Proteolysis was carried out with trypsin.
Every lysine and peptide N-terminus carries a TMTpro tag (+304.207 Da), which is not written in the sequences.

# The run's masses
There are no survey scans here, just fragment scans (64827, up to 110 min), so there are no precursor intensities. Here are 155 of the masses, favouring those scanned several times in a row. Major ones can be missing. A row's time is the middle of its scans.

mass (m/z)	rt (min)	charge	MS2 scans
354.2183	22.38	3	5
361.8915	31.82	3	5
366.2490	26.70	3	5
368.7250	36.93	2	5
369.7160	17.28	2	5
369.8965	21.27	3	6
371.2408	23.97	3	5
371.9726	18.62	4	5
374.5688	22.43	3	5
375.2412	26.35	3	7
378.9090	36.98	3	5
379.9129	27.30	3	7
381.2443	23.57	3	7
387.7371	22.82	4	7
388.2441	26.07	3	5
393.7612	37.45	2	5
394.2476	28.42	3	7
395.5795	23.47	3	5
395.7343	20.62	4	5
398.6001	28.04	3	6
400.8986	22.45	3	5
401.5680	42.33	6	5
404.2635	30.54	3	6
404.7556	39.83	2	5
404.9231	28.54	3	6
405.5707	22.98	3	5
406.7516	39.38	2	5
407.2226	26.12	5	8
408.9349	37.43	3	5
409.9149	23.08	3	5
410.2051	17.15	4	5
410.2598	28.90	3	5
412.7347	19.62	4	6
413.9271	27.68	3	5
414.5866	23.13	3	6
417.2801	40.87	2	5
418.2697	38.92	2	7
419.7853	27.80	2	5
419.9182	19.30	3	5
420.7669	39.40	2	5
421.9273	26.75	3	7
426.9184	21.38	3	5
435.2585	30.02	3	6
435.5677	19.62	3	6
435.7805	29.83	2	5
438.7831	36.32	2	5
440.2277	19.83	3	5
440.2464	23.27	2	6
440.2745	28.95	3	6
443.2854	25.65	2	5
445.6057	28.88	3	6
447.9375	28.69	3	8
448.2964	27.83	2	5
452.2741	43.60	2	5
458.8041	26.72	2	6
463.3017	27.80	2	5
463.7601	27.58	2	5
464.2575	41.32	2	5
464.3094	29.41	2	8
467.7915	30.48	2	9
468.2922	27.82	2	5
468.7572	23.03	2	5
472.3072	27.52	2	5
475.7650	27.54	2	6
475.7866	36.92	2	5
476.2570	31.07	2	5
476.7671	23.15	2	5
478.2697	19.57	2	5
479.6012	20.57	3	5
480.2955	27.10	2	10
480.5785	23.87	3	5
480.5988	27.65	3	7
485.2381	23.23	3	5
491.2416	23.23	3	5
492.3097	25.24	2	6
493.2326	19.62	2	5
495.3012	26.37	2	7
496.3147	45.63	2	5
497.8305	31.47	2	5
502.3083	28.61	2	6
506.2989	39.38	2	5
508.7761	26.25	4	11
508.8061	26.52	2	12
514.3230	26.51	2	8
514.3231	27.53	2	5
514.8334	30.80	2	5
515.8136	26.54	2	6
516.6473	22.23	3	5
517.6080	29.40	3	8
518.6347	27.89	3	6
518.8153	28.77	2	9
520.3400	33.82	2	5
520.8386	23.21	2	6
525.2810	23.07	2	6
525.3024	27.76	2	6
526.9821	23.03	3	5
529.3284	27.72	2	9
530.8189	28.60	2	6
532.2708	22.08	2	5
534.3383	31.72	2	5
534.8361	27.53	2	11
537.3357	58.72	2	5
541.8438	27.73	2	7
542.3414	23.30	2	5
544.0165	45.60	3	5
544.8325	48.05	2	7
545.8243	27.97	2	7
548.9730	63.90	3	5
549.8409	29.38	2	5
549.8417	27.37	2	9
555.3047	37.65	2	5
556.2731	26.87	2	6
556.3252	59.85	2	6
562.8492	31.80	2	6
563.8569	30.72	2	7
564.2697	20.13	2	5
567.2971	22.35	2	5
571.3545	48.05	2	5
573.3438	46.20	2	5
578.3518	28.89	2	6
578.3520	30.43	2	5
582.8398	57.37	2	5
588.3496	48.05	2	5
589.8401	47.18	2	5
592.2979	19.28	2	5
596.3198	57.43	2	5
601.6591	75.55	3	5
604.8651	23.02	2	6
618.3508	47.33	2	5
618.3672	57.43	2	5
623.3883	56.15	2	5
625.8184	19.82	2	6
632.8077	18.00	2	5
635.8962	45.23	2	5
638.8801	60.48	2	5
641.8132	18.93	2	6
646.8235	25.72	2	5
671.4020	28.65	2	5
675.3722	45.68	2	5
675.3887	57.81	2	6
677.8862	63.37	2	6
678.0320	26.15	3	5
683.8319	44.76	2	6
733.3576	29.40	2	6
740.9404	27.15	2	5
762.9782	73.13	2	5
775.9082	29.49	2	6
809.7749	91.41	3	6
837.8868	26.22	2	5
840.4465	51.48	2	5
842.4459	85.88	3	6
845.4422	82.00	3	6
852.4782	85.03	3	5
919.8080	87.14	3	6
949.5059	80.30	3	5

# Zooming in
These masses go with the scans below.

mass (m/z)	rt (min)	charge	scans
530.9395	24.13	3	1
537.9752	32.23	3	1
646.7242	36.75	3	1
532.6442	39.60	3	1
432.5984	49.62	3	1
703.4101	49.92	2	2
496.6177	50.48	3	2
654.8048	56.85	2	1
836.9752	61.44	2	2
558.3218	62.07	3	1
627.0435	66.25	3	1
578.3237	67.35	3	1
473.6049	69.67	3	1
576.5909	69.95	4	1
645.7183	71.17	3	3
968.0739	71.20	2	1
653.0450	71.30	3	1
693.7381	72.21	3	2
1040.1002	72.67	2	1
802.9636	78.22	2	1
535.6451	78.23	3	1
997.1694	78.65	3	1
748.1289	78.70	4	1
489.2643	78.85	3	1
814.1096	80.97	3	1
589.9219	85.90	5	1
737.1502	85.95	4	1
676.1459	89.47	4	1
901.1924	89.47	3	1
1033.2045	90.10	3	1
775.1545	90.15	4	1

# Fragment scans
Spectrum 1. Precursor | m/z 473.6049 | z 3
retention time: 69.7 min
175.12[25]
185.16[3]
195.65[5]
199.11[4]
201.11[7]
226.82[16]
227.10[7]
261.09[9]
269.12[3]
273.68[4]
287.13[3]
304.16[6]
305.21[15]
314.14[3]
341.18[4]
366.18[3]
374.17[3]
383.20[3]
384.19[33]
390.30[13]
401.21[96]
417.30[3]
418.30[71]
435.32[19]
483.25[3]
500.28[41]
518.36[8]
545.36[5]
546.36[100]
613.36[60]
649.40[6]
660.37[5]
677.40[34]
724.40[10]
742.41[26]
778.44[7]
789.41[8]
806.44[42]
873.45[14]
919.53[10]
Possible peptides:
1. LQMELVPER: secure
Fragment annotation:
175.12	y1
199.11	int. PE-CO
201.11	y3^2+
227.10	int. PE
261.09	int. ME
287.13	y2-NH3
304.16	y2
305.21	cleaved tag
374.17	int. MEL
383.20	y3-H2O
384.19	y3-NH3
390.30	a1
401.21	y3
418.30	b1
483.25	y4-NH3
500.28	y4
518.36	a2
546.36	b2
613.36	y5
649.40	a3
660.37	b3-NH3
677.40	b3
724.40	y6-H2O
742.41	y6
778.44	a4
789.41	b4-NH3
806.44	b4
873.45	y7
919.53	b5

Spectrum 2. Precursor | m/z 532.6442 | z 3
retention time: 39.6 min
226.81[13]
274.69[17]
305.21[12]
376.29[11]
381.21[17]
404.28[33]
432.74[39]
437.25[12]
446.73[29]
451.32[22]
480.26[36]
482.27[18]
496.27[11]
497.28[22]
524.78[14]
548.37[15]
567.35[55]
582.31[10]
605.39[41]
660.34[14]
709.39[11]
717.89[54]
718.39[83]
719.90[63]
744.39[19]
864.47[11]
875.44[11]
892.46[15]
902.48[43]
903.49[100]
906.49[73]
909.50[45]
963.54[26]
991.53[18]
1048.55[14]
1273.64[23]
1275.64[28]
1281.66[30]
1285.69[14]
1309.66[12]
Possible peptides:
1. RGENMVGPK: secure
Fragment annotation:
274.69	y2^2+
305.21	cleaved tag
381.21	b4^2+
446.73	b5^2+
451.32	y1
496.27	b6^2+
524.78	b7^2+
548.37	y2
605.39	y3
744.39	b4-NH3
864.47	a5
875.44	b5-NH3
892.46	b5
963.54	a6
991.53	b6
1048.55	b7

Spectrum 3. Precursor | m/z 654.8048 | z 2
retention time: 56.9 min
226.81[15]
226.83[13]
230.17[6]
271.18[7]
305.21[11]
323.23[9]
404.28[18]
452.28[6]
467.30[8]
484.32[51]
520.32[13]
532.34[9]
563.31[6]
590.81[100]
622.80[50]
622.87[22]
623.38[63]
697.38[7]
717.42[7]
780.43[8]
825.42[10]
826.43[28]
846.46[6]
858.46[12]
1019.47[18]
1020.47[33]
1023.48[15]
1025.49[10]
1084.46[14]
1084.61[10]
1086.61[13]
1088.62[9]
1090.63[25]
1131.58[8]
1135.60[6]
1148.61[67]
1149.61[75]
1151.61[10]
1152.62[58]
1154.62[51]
Possible peptides:
1. M[+15.9949]WSFM[+15.9949]DR: uncertain
Fragment annotation:
305.21	cleaved tag
622.80	parent-CH4SO^2+
1019.47	b5

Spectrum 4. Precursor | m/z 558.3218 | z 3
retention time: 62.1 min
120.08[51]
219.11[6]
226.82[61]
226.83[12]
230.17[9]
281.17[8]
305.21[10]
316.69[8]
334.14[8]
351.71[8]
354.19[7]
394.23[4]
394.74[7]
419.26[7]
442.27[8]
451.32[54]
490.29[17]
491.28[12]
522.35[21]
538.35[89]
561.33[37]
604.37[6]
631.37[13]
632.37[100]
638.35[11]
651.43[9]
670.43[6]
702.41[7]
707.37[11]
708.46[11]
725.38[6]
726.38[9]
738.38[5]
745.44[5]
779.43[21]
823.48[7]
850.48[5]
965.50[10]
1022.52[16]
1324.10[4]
Possible peptides:
1. NAAAFADGISK: secure
Fragment annotation:
120.08	Imm-F
219.11	int. AF
305.21	cleaved tag
334.14	int. FAD
419.26	b1
451.32	y1
490.29	b2
538.35	y2
561.33	b3
604.37	a4
632.37	b4
651.43	y3
708.46	y4
779.43	b5
823.48	y5
850.48	b6
965.50	b7
1022.52	b8

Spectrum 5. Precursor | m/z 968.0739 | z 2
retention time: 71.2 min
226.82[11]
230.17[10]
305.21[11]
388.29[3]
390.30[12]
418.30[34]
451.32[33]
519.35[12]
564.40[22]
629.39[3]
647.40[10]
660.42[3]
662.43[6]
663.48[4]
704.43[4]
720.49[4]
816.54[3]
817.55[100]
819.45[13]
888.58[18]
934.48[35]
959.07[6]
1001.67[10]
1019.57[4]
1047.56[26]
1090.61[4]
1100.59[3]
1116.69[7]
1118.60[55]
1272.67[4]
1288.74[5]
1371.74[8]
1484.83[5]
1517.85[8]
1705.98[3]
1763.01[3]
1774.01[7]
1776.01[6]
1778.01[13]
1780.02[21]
Possible peptides:
1. ITQGDDLAPGVLK: secure
Fragment annotation:
305.21	cleaved tag
390.30	a1
418.30	b1
451.32	y1
519.35	b2
564.40	y2
629.39	b3-H2O
647.40	b3
704.43	b4
720.49	y4
817.55	y5
819.45	b5
888.58	y6
934.48	b6
959.07	parent-H2O^2+
1001.67	y7
1019.57	a7
1047.56	b7
1090.61	a8
1100.59	b8-H2O
1116.69	y8
1118.60	b8
1272.67	b10
1288.74	y10
1371.74	b11
1484.83	b12
1517.85	y12

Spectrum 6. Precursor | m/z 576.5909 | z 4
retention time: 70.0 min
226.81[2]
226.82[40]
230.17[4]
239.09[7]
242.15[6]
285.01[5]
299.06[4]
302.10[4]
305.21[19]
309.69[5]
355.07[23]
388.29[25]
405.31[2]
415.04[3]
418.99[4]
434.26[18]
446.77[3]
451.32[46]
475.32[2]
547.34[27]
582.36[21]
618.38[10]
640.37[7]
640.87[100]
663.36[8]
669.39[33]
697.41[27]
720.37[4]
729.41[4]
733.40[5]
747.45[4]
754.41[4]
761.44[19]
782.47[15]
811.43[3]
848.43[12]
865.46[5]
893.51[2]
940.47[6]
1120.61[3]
Possible peptides:
1. EIADDKLQLSMK: secure
Fragment annotation:
242.15	int. LQ
302.10	int. ADD
305.21	cleaved tag
434.26	b1
446.77	y5-H2O^2+
451.32	y1
547.34	b2
582.36	y2
618.38	b3
640.87	b6^2+
663.36	int. DDK
669.39	y3
697.41	b7^2+
733.40	b4
761.44	b8^2+
782.47	y4
848.43	b5
893.51	y5-NH3

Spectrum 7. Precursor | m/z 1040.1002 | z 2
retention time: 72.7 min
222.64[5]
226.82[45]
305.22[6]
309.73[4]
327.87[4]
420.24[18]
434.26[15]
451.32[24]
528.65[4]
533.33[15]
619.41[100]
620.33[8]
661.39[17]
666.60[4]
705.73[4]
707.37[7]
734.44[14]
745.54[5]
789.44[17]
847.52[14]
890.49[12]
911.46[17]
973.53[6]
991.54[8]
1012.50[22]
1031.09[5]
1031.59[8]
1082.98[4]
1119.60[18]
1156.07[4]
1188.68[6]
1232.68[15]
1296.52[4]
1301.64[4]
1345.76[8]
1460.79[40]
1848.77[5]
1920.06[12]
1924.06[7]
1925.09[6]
Possible peptides:
1. DLQQTTQLLDPAK: secure
Fragment annotation:
305.22	cleaved tag
420.24	b1
451.32	y1
533.33	b2
619.41	y3
661.39	b3
734.44	y4
789.44	b4
847.52	y5
890.49	b5
973.53	b6-H2O
991.54	b6
1031.09	parent-H2O^2+
1031.59	parent-NH3^2+
1119.60	b7
1232.68	b8
1345.76	b9
1460.79	b10

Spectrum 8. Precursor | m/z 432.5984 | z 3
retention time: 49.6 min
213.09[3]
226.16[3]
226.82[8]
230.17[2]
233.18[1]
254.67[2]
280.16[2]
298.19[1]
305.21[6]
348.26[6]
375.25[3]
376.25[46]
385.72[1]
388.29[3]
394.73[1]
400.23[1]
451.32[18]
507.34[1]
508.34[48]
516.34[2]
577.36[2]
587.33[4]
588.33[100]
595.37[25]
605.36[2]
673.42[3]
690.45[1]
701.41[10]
Possible peptides:
1. APDLSGK: secure
Fragment annotation:
213.09	int. PD
226.16	y1^2+
254.67	y2^2+
298.19	y3^2+
305.21	cleaved tag
348.26	a1
376.25	b1
451.32	y1
508.34	y2
577.36	y3-H2O
588.33	b3
595.37	y3
673.42	a4
690.45	y4-H2O
701.41	b4

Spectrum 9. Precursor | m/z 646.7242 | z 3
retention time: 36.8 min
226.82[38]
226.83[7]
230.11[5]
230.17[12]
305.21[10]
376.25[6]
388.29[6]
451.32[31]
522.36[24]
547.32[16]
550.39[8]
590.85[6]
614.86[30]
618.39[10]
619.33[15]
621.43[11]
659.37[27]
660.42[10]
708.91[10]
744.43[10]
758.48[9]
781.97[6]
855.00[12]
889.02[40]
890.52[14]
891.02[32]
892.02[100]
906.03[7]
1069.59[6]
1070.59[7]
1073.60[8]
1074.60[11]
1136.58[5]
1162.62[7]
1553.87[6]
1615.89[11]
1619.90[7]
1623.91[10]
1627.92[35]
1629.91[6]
Possible peptides:
1. AAGDEKHVAK: secure
Fragment annotation:
305.21	cleaved tag
376.25	b1
451.32	y1
522.36	y2
590.85	b6^2+
619.33	b4
621.43	y3
659.37	b7^2+
660.42	y6^2+
708.91	b8^2+
744.43	b9^2+
758.48	y4
781.97	y9^2+

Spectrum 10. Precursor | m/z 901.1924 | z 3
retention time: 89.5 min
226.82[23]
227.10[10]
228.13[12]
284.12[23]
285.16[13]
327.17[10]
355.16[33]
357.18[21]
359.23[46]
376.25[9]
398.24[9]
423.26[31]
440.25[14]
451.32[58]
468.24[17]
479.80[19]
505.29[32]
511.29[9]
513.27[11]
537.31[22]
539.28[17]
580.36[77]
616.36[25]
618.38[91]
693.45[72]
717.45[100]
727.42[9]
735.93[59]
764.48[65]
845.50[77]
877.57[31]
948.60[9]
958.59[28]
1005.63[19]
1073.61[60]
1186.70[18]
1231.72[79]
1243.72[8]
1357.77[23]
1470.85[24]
Possible peptides:
1. AEIVQLDLGNLPEGALALEK: secure
Fragment annotation:
227.10	int. PE
228.13	int. VQ
284.12	int. PEG
285.16	int. LGN
355.16	int. PEGA
357.18	int. QLD
376.25	b1
398.24	int. LGNL
451.32	y1
468.24	int. PEGAL
505.29	b2
539.28	int. PEGALA
580.36	y2
616.36	y9^2+
618.38	b3
693.45	y3
717.45	b4
764.48	y4
845.50	b5
877.57	y5
948.60	y6
958.59	b6
1005.63	y7
1073.61	b7
1186.70	b8
1231.72	y9
1243.72	b9
1357.77	b10
1470.85	b11

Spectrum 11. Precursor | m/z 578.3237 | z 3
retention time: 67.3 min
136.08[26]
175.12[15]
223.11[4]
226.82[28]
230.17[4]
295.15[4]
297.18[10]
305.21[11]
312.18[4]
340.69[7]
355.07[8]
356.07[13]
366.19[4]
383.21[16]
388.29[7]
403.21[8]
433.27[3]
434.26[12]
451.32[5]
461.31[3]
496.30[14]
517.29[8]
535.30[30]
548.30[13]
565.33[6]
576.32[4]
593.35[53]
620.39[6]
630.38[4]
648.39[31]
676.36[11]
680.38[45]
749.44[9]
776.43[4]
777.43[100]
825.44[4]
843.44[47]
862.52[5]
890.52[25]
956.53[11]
Possible peptides:
1. ETLEIYSPLAHR: secure
Fragment annotation:
136.08	Imm-Y
175.12	y1
295.15	y2-NH3
297.18	y5^2+
305.21	cleaved tag
312.18	y2
340.69	y6^2+
366.19	y3-NH3
383.21	y3
434.26	b1
496.30	y4
517.29	b2-H2O
535.30	b2
576.32	y5-NH3
593.35	y5
620.39	a3
630.38	b3-H2O
648.39	b3
680.38	y6
749.44	a4
777.43	b4
825.44	y7-H2O
843.44	y7
862.52	a5
890.52	b5
956.53	y8

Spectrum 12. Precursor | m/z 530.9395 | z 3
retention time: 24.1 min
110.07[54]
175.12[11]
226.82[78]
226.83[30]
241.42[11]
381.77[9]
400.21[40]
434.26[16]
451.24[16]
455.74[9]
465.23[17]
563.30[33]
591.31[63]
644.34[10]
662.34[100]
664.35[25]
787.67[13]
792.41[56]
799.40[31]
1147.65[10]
Possible peptides:
1. EETQHATVSER: secure
Fragment annotation:
110.07	Imm-H
175.12	y1
400.21	y7^2+
434.26	b1
465.23	b5^2+
563.30	b2
591.31	y5
662.34	y6
664.35	b3
792.41	b4
799.40	y7

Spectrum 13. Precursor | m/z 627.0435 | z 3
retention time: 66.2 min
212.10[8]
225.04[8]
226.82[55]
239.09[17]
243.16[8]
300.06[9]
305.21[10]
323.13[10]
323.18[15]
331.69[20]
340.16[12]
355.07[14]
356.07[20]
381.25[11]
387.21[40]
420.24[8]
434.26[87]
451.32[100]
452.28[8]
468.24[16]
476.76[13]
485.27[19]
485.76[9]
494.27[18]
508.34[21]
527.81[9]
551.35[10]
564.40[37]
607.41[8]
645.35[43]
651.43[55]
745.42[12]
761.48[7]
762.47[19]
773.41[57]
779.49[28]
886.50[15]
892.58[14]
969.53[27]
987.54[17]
Possible peptides:
1. EPNQLTIQSIK: secure
Fragment annotation:
212.10	int. PN
305.21	cleaved tag
340.16	int. PNQ
381.25	y4-H2O^2+
434.26	b1
451.32	y1
564.40	y2
645.35	b3
651.43	y3
745.42	a4
761.48	y4-H2O
762.47	y4-NH3
773.41	b4
779.49	y4
886.50	b5
892.58	y5
969.53	b6-H2O
987.54	b6

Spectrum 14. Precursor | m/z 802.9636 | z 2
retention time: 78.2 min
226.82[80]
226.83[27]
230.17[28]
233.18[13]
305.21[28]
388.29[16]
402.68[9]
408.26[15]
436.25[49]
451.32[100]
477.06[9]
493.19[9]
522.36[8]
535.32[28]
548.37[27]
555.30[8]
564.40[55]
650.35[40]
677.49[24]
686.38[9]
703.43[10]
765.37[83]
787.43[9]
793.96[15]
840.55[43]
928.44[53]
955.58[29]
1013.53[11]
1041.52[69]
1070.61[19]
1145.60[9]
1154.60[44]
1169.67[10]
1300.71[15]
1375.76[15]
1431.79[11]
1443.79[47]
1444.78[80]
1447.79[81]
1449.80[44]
Possible peptides:
1. MVDDYLLK: secure
Fragment annotation:
305.21	cleaved tag
408.26	a1
436.25	b1
451.32	y1
493.19	int. VDDY
535.32	b2
564.40	y2
650.35	b3
677.49	y3
765.37	b4
793.96	parent-H2O^2+
840.55	y4
928.44	b5
955.58	y5
1013.53	a6
1041.52	b6
1070.61	y6
1154.60	b7
1169.67	y7

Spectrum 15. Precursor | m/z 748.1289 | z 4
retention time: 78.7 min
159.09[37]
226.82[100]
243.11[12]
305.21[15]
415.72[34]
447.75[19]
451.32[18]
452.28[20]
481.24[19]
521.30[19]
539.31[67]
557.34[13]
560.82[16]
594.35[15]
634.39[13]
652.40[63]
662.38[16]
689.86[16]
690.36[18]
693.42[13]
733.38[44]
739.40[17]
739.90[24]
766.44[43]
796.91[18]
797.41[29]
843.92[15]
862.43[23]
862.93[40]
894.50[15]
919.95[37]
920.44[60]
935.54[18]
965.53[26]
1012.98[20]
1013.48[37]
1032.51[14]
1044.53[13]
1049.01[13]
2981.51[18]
Possible peptides:
1. FSINQAWDMDVEEAQKNEAR: secure
Fragment annotation:
159.09	Imm-W
243.11	int. NQ
305.21	cleaved tag
452.28	b1
521.30	b2-H2O
539.31	b2
560.82	y7^2+
634.39	b3-H2O
652.40	b3
689.86	y9^2+
690.36	y9^2+ isotope
739.40	y10^2+
739.90	y10^2+ isotope
766.44	b4
796.91	y11^2+
797.41	y11^2+ isotope
862.43	y12^2+
862.93	y12^2+ isotope
894.50	b5
919.95	y13^2+
920.44	y13^2+ isotope
965.53	b6
1012.98	y14^2+
1013.48	y14^2+ isotope

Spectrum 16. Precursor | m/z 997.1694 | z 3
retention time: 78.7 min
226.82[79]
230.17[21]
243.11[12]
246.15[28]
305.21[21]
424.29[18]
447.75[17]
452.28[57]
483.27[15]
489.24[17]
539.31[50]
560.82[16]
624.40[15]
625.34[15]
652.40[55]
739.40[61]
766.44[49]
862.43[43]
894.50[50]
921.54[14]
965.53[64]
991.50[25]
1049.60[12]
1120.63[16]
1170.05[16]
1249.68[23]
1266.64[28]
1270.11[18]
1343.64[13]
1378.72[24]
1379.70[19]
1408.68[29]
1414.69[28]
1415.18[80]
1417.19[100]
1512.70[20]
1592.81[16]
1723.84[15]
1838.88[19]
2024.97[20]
The same neutral mass as scan 15, at another charge and at about the same time. Recurring here: that scan's b2, b3, b4, b5, b6, y7^2+, y10^2+ and y12^2+.
Possible peptides:
1. FSINQAWDMDVEEAQKNEAR: secure
Fragment annotation:
243.11	int. NQ
246.15	y2
305.21	cleaved tag
424.29	a1
452.28	b1
489.24	y4
539.31	b2
560.82	y7^2+
624.40	a3
625.34	y8^2+
652.40	b3
739.40	y10^2+
766.44	b4
862.43	y12^2+
894.50	b5
921.54	y5
965.53	b6
991.50	parent-NH3^3+
1049.60	y6
1120.63	y7
1249.68	y8
1266.64	b8
1378.72	y9
1512.70	b10
1592.81	y11
1723.84	y12
1838.88	y13
2024.97	y14

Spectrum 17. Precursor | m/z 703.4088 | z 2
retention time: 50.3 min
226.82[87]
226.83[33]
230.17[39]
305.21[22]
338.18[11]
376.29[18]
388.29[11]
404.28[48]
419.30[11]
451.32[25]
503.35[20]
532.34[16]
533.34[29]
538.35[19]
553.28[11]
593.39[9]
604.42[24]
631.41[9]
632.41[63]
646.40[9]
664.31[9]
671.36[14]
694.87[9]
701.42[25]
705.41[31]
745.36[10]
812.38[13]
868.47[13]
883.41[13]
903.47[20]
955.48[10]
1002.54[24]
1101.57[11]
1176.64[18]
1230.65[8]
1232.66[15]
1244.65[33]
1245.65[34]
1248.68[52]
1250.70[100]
Possible peptides:
1. VVSDYSK: probable
Fragment annotation:
305.21	cleaved tag
376.29	a1
404.28	b1
451.32	y1
503.35	b2
538.35	y2
701.42	y3
705.41	b4
868.47	b5
903.47	y5
1002.54	y6

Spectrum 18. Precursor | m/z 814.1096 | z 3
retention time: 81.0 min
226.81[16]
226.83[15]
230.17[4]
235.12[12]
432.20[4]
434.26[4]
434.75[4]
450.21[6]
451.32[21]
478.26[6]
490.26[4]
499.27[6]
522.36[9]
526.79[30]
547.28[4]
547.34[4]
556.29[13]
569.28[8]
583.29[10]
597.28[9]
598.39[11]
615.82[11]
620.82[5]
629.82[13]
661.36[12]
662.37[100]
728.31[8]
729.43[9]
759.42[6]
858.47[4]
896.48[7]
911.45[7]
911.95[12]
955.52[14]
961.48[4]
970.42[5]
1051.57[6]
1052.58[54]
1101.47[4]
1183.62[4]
Possible peptides:
1. Q[+0.9840]LQNMNMAQLQAEIAK: uncertain
Fragment annotation:
434.26	b1
451.32	y1
522.36	y2
547.34	b2

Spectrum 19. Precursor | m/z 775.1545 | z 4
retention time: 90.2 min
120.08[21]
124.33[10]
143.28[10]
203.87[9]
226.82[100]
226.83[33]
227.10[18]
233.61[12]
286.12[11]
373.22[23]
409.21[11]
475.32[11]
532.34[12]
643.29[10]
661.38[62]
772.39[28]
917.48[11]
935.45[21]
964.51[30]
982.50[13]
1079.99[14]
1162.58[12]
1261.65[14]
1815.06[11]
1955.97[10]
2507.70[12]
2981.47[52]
Possible peptides:
1. GLGEFSSVPEISDTLVNLYGNEVPTR: probable
Fragment annotation:
120.08	Imm-F
227.10	int. PE
373.22	y3
475.32	b2
532.34	b3
643.29	int. PEISDT
661.38	b4
772.39	y7
935.45	y8
964.51	b7-H2O
982.50	b7
1162.58	y10
1261.65	y11

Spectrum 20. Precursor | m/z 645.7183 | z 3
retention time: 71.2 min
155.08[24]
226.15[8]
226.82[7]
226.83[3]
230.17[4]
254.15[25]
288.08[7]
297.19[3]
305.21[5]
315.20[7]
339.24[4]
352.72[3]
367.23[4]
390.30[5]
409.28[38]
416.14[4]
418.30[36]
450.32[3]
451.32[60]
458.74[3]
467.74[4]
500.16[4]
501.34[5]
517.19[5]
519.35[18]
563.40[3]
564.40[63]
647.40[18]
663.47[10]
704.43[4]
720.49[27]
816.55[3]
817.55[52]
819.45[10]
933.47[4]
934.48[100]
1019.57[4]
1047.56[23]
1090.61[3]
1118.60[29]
The same neutral mass as scan 5, in a different charge state and at about the same time. The peaks in common include scan 5's b5, b6, b7, b8, y1, y2, y4 and y5.
Possible peptides:
1. ITQGDDLAPGVLK: secure
Fragment annotation:
155.08	int. PG
254.15	int. PGV
288.08	int. GDD
305.21	cleaved tag
367.23	int. PGVL
390.30	a1
409.28	y5^2+
416.14	int. QGDD
418.30	b1
451.32	y1
501.34	y7^2+
519.35	b2
564.40	y2
647.40	b3
663.47	y3
704.43	b4
720.49	y4
817.55	y5
819.45	b5
934.48	b6
1019.57	a7
1047.56	b7
1090.61	a8
1118.60	b8

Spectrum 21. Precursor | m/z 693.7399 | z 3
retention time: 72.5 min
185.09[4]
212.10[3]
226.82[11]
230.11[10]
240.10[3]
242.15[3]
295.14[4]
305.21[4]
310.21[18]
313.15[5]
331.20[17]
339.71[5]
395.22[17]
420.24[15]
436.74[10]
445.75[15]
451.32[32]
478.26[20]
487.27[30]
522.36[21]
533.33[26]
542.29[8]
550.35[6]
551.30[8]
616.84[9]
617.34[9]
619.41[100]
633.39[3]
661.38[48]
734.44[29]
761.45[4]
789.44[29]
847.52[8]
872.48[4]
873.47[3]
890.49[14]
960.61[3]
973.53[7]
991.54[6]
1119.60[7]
Same neutral mass as scan 7, at another charge and at about the same time. Recurring here: scan 7's b4, b5, b6, b7, y1, y3, y4 and y5.
Possible peptides:
1. DLQQTTQLLDPAK: probable
Fragment annotation:
212.10	int. QT-H2O
230.11	int. QT
242.15	int. LQ
305.21	cleaved tag
310.21	y3^2+
420.24	b1
451.32	y1
522.36	y2
533.33	b2
619.41	y3
633.39	a3
661.38	b3
734.44	y4
761.45	a4
789.44	b4
847.52	y5
872.48	b5-H2O
873.47	b5-NH3
890.49	b5
960.61	y6
973.53	b6-H2O
991.54	b6
1119.60	b7

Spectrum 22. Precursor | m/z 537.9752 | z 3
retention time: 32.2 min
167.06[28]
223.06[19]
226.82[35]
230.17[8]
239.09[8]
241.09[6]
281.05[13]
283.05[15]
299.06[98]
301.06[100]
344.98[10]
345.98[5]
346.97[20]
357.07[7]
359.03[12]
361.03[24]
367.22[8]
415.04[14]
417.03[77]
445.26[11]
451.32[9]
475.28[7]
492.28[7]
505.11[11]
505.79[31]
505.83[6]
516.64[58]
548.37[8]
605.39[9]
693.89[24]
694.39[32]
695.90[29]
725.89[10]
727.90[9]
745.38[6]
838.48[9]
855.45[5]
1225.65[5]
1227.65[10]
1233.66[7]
Relative to scan 2, this peptide measures about 15.99 Da heavier. The peaks in common include scan 2's y1, y2 and y3.
Possible peptides:
1. RGENM[+15.9949]VGPK: probable
Fragment annotation:
451.32	y1
516.64	parent-CH4SO^3+
548.37	y2
605.39	y3

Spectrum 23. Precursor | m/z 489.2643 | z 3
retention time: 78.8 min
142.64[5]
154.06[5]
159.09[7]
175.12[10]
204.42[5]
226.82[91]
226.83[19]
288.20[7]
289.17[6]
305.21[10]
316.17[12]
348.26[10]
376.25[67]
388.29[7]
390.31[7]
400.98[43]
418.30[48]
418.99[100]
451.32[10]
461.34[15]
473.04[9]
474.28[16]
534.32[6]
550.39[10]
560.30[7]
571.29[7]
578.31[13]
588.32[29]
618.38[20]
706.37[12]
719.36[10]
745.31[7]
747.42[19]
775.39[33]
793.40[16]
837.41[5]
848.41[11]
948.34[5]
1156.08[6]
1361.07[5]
Possible peptides:
1. LAEEMNWIR: secure
Fragment annotation:
159.09	Imm-W
175.12	y1
288.20	y2
305.21	cleaved tag
390.31	a1
418.30	b1
461.34	a2
474.28	y3
571.29	y4-NH3
588.32	y4
618.38	b3
719.36	y5
747.42	b4
848.41	y6

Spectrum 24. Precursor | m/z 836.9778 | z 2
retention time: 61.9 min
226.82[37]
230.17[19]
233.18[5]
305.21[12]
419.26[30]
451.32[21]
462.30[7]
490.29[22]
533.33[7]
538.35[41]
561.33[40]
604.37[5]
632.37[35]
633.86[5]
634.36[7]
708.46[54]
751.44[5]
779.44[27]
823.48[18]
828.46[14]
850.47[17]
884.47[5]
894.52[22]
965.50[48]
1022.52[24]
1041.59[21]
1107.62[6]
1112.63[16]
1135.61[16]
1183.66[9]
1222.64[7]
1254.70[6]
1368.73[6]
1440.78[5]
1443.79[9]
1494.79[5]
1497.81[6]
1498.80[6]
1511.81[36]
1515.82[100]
Same neutral mass as scan 4, in a different charge state and at about the same time. Shared peaks include that scan's b5, b6, b7, b8, y1, y2, y4 and y5.
Possible peptides:
1. NAAAFADGISK: secure
Fragment annotation:
305.21	cleaved tag
419.26	b1
451.32	y1
462.30	a2
490.29	b2
533.33	a3
538.35	y2
561.33	b3
604.37	a4
632.37	b4
708.46	y4
751.44	a5
779.44	b5
823.48	y5
828.46	parent-NH3^2+
850.47	b6
894.52	y6
965.50	b7
1022.52	b8
1041.59	y7
1107.62	a9
1112.63	y8
1135.61	b9
1183.66	y9
1222.64	b10
1254.70	y10

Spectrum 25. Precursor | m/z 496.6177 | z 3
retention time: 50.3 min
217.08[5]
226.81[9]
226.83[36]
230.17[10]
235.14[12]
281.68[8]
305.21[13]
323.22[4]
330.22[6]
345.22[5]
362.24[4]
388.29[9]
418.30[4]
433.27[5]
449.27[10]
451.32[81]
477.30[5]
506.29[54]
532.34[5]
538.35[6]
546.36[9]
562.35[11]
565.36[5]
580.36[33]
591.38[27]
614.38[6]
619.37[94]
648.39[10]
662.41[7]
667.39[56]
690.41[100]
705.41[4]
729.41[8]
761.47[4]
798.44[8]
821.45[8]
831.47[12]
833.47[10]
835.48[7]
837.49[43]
Possible peptides:
1. GSGLAMSEK: secure
Fragment annotation:
217.08	int. SE
281.68	y2-H2O^2+
305.21	cleaved tag
362.24	b1
449.27	b2
451.32	y1
506.29	b3
562.35	y2-H2O
580.36	y2
591.38	a4
619.37	b4
662.41	a5
667.39	y3
690.41	b5
798.44	y4
821.45	b6

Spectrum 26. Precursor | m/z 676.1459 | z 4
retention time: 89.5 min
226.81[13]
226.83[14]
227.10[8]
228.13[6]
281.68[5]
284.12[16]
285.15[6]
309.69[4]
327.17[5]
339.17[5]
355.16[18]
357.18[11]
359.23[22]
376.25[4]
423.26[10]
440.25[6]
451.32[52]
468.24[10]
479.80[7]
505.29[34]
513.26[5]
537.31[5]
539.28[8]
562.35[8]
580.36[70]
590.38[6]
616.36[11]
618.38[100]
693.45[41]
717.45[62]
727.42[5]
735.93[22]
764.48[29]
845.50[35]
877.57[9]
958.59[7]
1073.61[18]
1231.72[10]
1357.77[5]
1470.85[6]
Same neutral mass as scan 10, in a different charge state and at about the same time. Recurring here: scan 10's b11, y1, y2, y3, y4, y5, y9 and y9^2+.
Possible peptides:
1. AEIVQLDLGNLPEGALALEK: secure
Fragment annotation:
227.10	int. PE
228.13	int. VQ
281.68	y2-H2O^2+
284.12	int. PEG
285.15	int. LGN
355.16	int. PEGA
357.18	int. QLD
376.25	b1
451.32	y1
468.24	int. PEGAL
505.29	b2
539.28	int. PEGALA
562.35	y2-H2O
580.36	y2
590.38	a3
616.36	y9^2+
618.38	b3
693.45	y3
717.45	b4
764.48	y4
845.50	b5
877.57	y5
958.59	b6
1073.61	b7
1231.72	y9
1357.77	b10
1470.85	b11

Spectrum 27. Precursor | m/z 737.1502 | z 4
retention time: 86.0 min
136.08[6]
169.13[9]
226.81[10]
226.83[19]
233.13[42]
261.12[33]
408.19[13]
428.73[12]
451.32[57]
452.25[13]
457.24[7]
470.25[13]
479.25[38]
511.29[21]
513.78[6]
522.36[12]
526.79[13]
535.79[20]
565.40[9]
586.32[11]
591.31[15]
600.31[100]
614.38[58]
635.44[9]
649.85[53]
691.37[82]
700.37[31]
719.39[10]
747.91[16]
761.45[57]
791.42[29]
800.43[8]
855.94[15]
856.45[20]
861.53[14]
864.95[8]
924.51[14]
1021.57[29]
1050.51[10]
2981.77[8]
Possible peptides:
1. AIDDHTLEVTLSEPVPYFYK: secure
Fragment annotation:
136.08	Imm-Y
233.13	int. PY-CO
261.12	int. PY
408.19	int. PYF
428.73	b5^2+
451.32	y1
470.25	b6-H2O^2+
479.25	b6^2+
511.29	y5^2+
526.79	b7-H2O^2+
535.79	b7^2+
591.31	b8-H2O^2+
600.31	b8^2+
614.38	y2
649.85	b9^2+
691.37	b10-H2O^2+
700.37	b10^2+
719.39	b4
747.91	b11-H2O^2+
761.45	y3
791.42	b12-H2O^2+
800.43	b12^2+
855.94	b13-H2O^2+
856.45	b5
864.95	b13^2+
924.51	y4
1021.57	y5

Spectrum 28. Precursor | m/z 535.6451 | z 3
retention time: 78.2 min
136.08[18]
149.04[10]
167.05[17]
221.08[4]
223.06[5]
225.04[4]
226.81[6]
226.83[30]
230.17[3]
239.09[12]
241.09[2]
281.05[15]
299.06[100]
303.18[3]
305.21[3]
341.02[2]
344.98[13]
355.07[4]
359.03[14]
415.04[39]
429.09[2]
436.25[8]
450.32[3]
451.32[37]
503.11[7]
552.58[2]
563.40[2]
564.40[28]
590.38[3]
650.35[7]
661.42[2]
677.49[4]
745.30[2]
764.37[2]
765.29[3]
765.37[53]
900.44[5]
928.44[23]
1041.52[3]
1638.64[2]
Same neutral mass as scan 14, in a different charge state and at about the same time. The peaks in common include that scan's b1, b3, b4, b5, b6, y1, y2 and y3.
Possible peptides:
1. MVDDYLLK: secure
Fragment annotation:
136.08	Imm-Y
305.21	cleaved tag
436.25	b1
451.32	y1
564.40	y2
650.35	b3
677.49	y3
765.37	b4
900.44	a5
928.44	b5
1041.52	b6

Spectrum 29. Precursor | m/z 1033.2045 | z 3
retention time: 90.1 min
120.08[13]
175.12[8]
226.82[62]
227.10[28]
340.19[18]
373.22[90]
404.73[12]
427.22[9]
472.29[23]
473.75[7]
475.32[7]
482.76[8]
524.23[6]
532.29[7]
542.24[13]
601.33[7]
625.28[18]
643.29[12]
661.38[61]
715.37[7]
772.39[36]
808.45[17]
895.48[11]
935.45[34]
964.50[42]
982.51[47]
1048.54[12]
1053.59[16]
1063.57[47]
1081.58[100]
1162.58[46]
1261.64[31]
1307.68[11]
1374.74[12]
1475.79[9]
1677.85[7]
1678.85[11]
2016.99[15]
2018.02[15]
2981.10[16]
Same neutral mass as scan 19, in a different charge state and at about the same time. Recurring here: that scan's b2, b4, b7, y3, y7, y8, y10 and y11.
Possible peptides:
1. GLGEFSSVPEISDTLVNLYGNEVPTR: secure
Fragment annotation:
120.08	Imm-F
175.12	y1
227.10	int. PE
340.19	int. PEI
373.22	y3
427.22	int. PEIS
472.29	y4
475.32	b2
542.24	int. PEISD
601.33	y5
643.29	int. PEISDT
661.38	b4
715.37	y6
772.39	y7
808.45	b5
895.48	b6
935.45	y8
964.50	b7-H2O
982.51	b7
1048.54	y9
1053.59	a8
1063.57	b8-H2O
1081.58	b8
1162.58	y10
1261.64	y11
1307.68	b10
1374.74	y12
1475.79	y13
1677.85	y15
1678.85	y15 isotope

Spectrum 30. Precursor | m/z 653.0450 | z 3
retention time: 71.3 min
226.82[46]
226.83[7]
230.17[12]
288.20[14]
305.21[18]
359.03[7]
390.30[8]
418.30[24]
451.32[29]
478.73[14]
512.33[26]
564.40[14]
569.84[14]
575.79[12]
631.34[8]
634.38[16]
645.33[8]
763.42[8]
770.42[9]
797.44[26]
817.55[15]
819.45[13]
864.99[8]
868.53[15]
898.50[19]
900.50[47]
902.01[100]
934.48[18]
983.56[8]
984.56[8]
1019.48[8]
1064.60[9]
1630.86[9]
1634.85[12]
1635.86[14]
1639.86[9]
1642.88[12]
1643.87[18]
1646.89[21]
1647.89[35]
Possible peptides: no reliable match

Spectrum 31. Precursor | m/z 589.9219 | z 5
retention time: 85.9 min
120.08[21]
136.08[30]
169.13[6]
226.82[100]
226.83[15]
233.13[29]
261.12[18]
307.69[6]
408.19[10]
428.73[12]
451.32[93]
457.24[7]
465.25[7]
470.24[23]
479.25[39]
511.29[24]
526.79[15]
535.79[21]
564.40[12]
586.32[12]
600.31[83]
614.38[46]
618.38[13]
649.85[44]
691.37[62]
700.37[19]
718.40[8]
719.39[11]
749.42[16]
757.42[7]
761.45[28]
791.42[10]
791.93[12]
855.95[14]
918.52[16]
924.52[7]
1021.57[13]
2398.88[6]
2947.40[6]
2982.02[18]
The same neutral mass as scan 27, in a different charge state and at about the same time. Shared peaks include that scan's b8^2+, b9^2+, b10^2+, y1, y2, y3, y5 and y5^2+.
Possible peptides:
1. AIDDHTLEVTLSEPVPYFYK: secure
Fragment annotation:
120.08	Imm-F
136.08	Imm-Y
233.13	int. PY-CO
261.12	int. PY
307.69	y2^2+
408.19	int. PYF
428.73	b5^2+
451.32	y1
457.24	int. PVPY
470.24	b6-H2O^2+
479.25	b6^2+
511.29	y5^2+
526.79	b7-H2O^2+
535.79	b7^2+
586.32	parent-H2O^5+
600.31	b8^2+
614.38	y2
649.85	b9^2+
691.37	b10-H2O^2+
700.37	b10^2+
719.39	b4
761.45	y3
791.42	b12-H2O^2+
791.93	b12-H2O^2+ isotope
855.95	b13-H2O^2+
1021.57	y5

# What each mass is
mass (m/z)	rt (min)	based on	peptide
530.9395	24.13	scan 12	EETQHATVSER
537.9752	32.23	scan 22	RGENM[+15.9949]VGPK
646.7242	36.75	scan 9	AAGDEKHVAK
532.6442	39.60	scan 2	RGENMVGPK
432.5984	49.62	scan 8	APDLSGK
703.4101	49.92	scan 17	VVSDYSK
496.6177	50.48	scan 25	GSGLAMSEK
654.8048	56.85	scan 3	M[+15.9949]WSFM[+15.9949]DR (uncertain)
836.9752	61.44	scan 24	NAAAFADGISK
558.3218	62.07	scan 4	NAAAFADGISK
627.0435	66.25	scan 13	EPNQLTIQSIK
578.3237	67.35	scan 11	ETLEIYSPLAHR
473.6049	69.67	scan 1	LQMELVPER
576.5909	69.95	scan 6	EIADDKLQLSMK
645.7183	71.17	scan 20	ITQGDDLAPGVLK
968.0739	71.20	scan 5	ITQGDDLAPGVLK
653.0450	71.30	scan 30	unknown
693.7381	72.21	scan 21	DLQQTTQLLDPAK
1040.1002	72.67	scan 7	DLQQTTQLLDPAK
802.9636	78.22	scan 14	MVDDYLLK
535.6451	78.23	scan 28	MVDDYLLK
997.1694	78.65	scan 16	FSINQAWDMDVEEAQKNEAR
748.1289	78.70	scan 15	FSINQAWDMDVEEAQKNEAR
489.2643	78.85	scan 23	LAEEMNWIR
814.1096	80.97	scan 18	Q[+0.9840]LQNMNMAQLQAEIAK (uncertain)
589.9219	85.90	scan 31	AIDDHTLEVTLSEPVPYFYK
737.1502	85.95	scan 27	AIDDHTLEVTLSEPVPYFYK
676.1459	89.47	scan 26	AEIVQLDLGNLPEGALALEK
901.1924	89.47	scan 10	AEIVQLDLGNLPEGALALEK
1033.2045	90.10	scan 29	GLGEFSSVPEISDTLVNLYGNEVPTR
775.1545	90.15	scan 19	GLGEFSSVPEISDTLVNLYGNEVPTR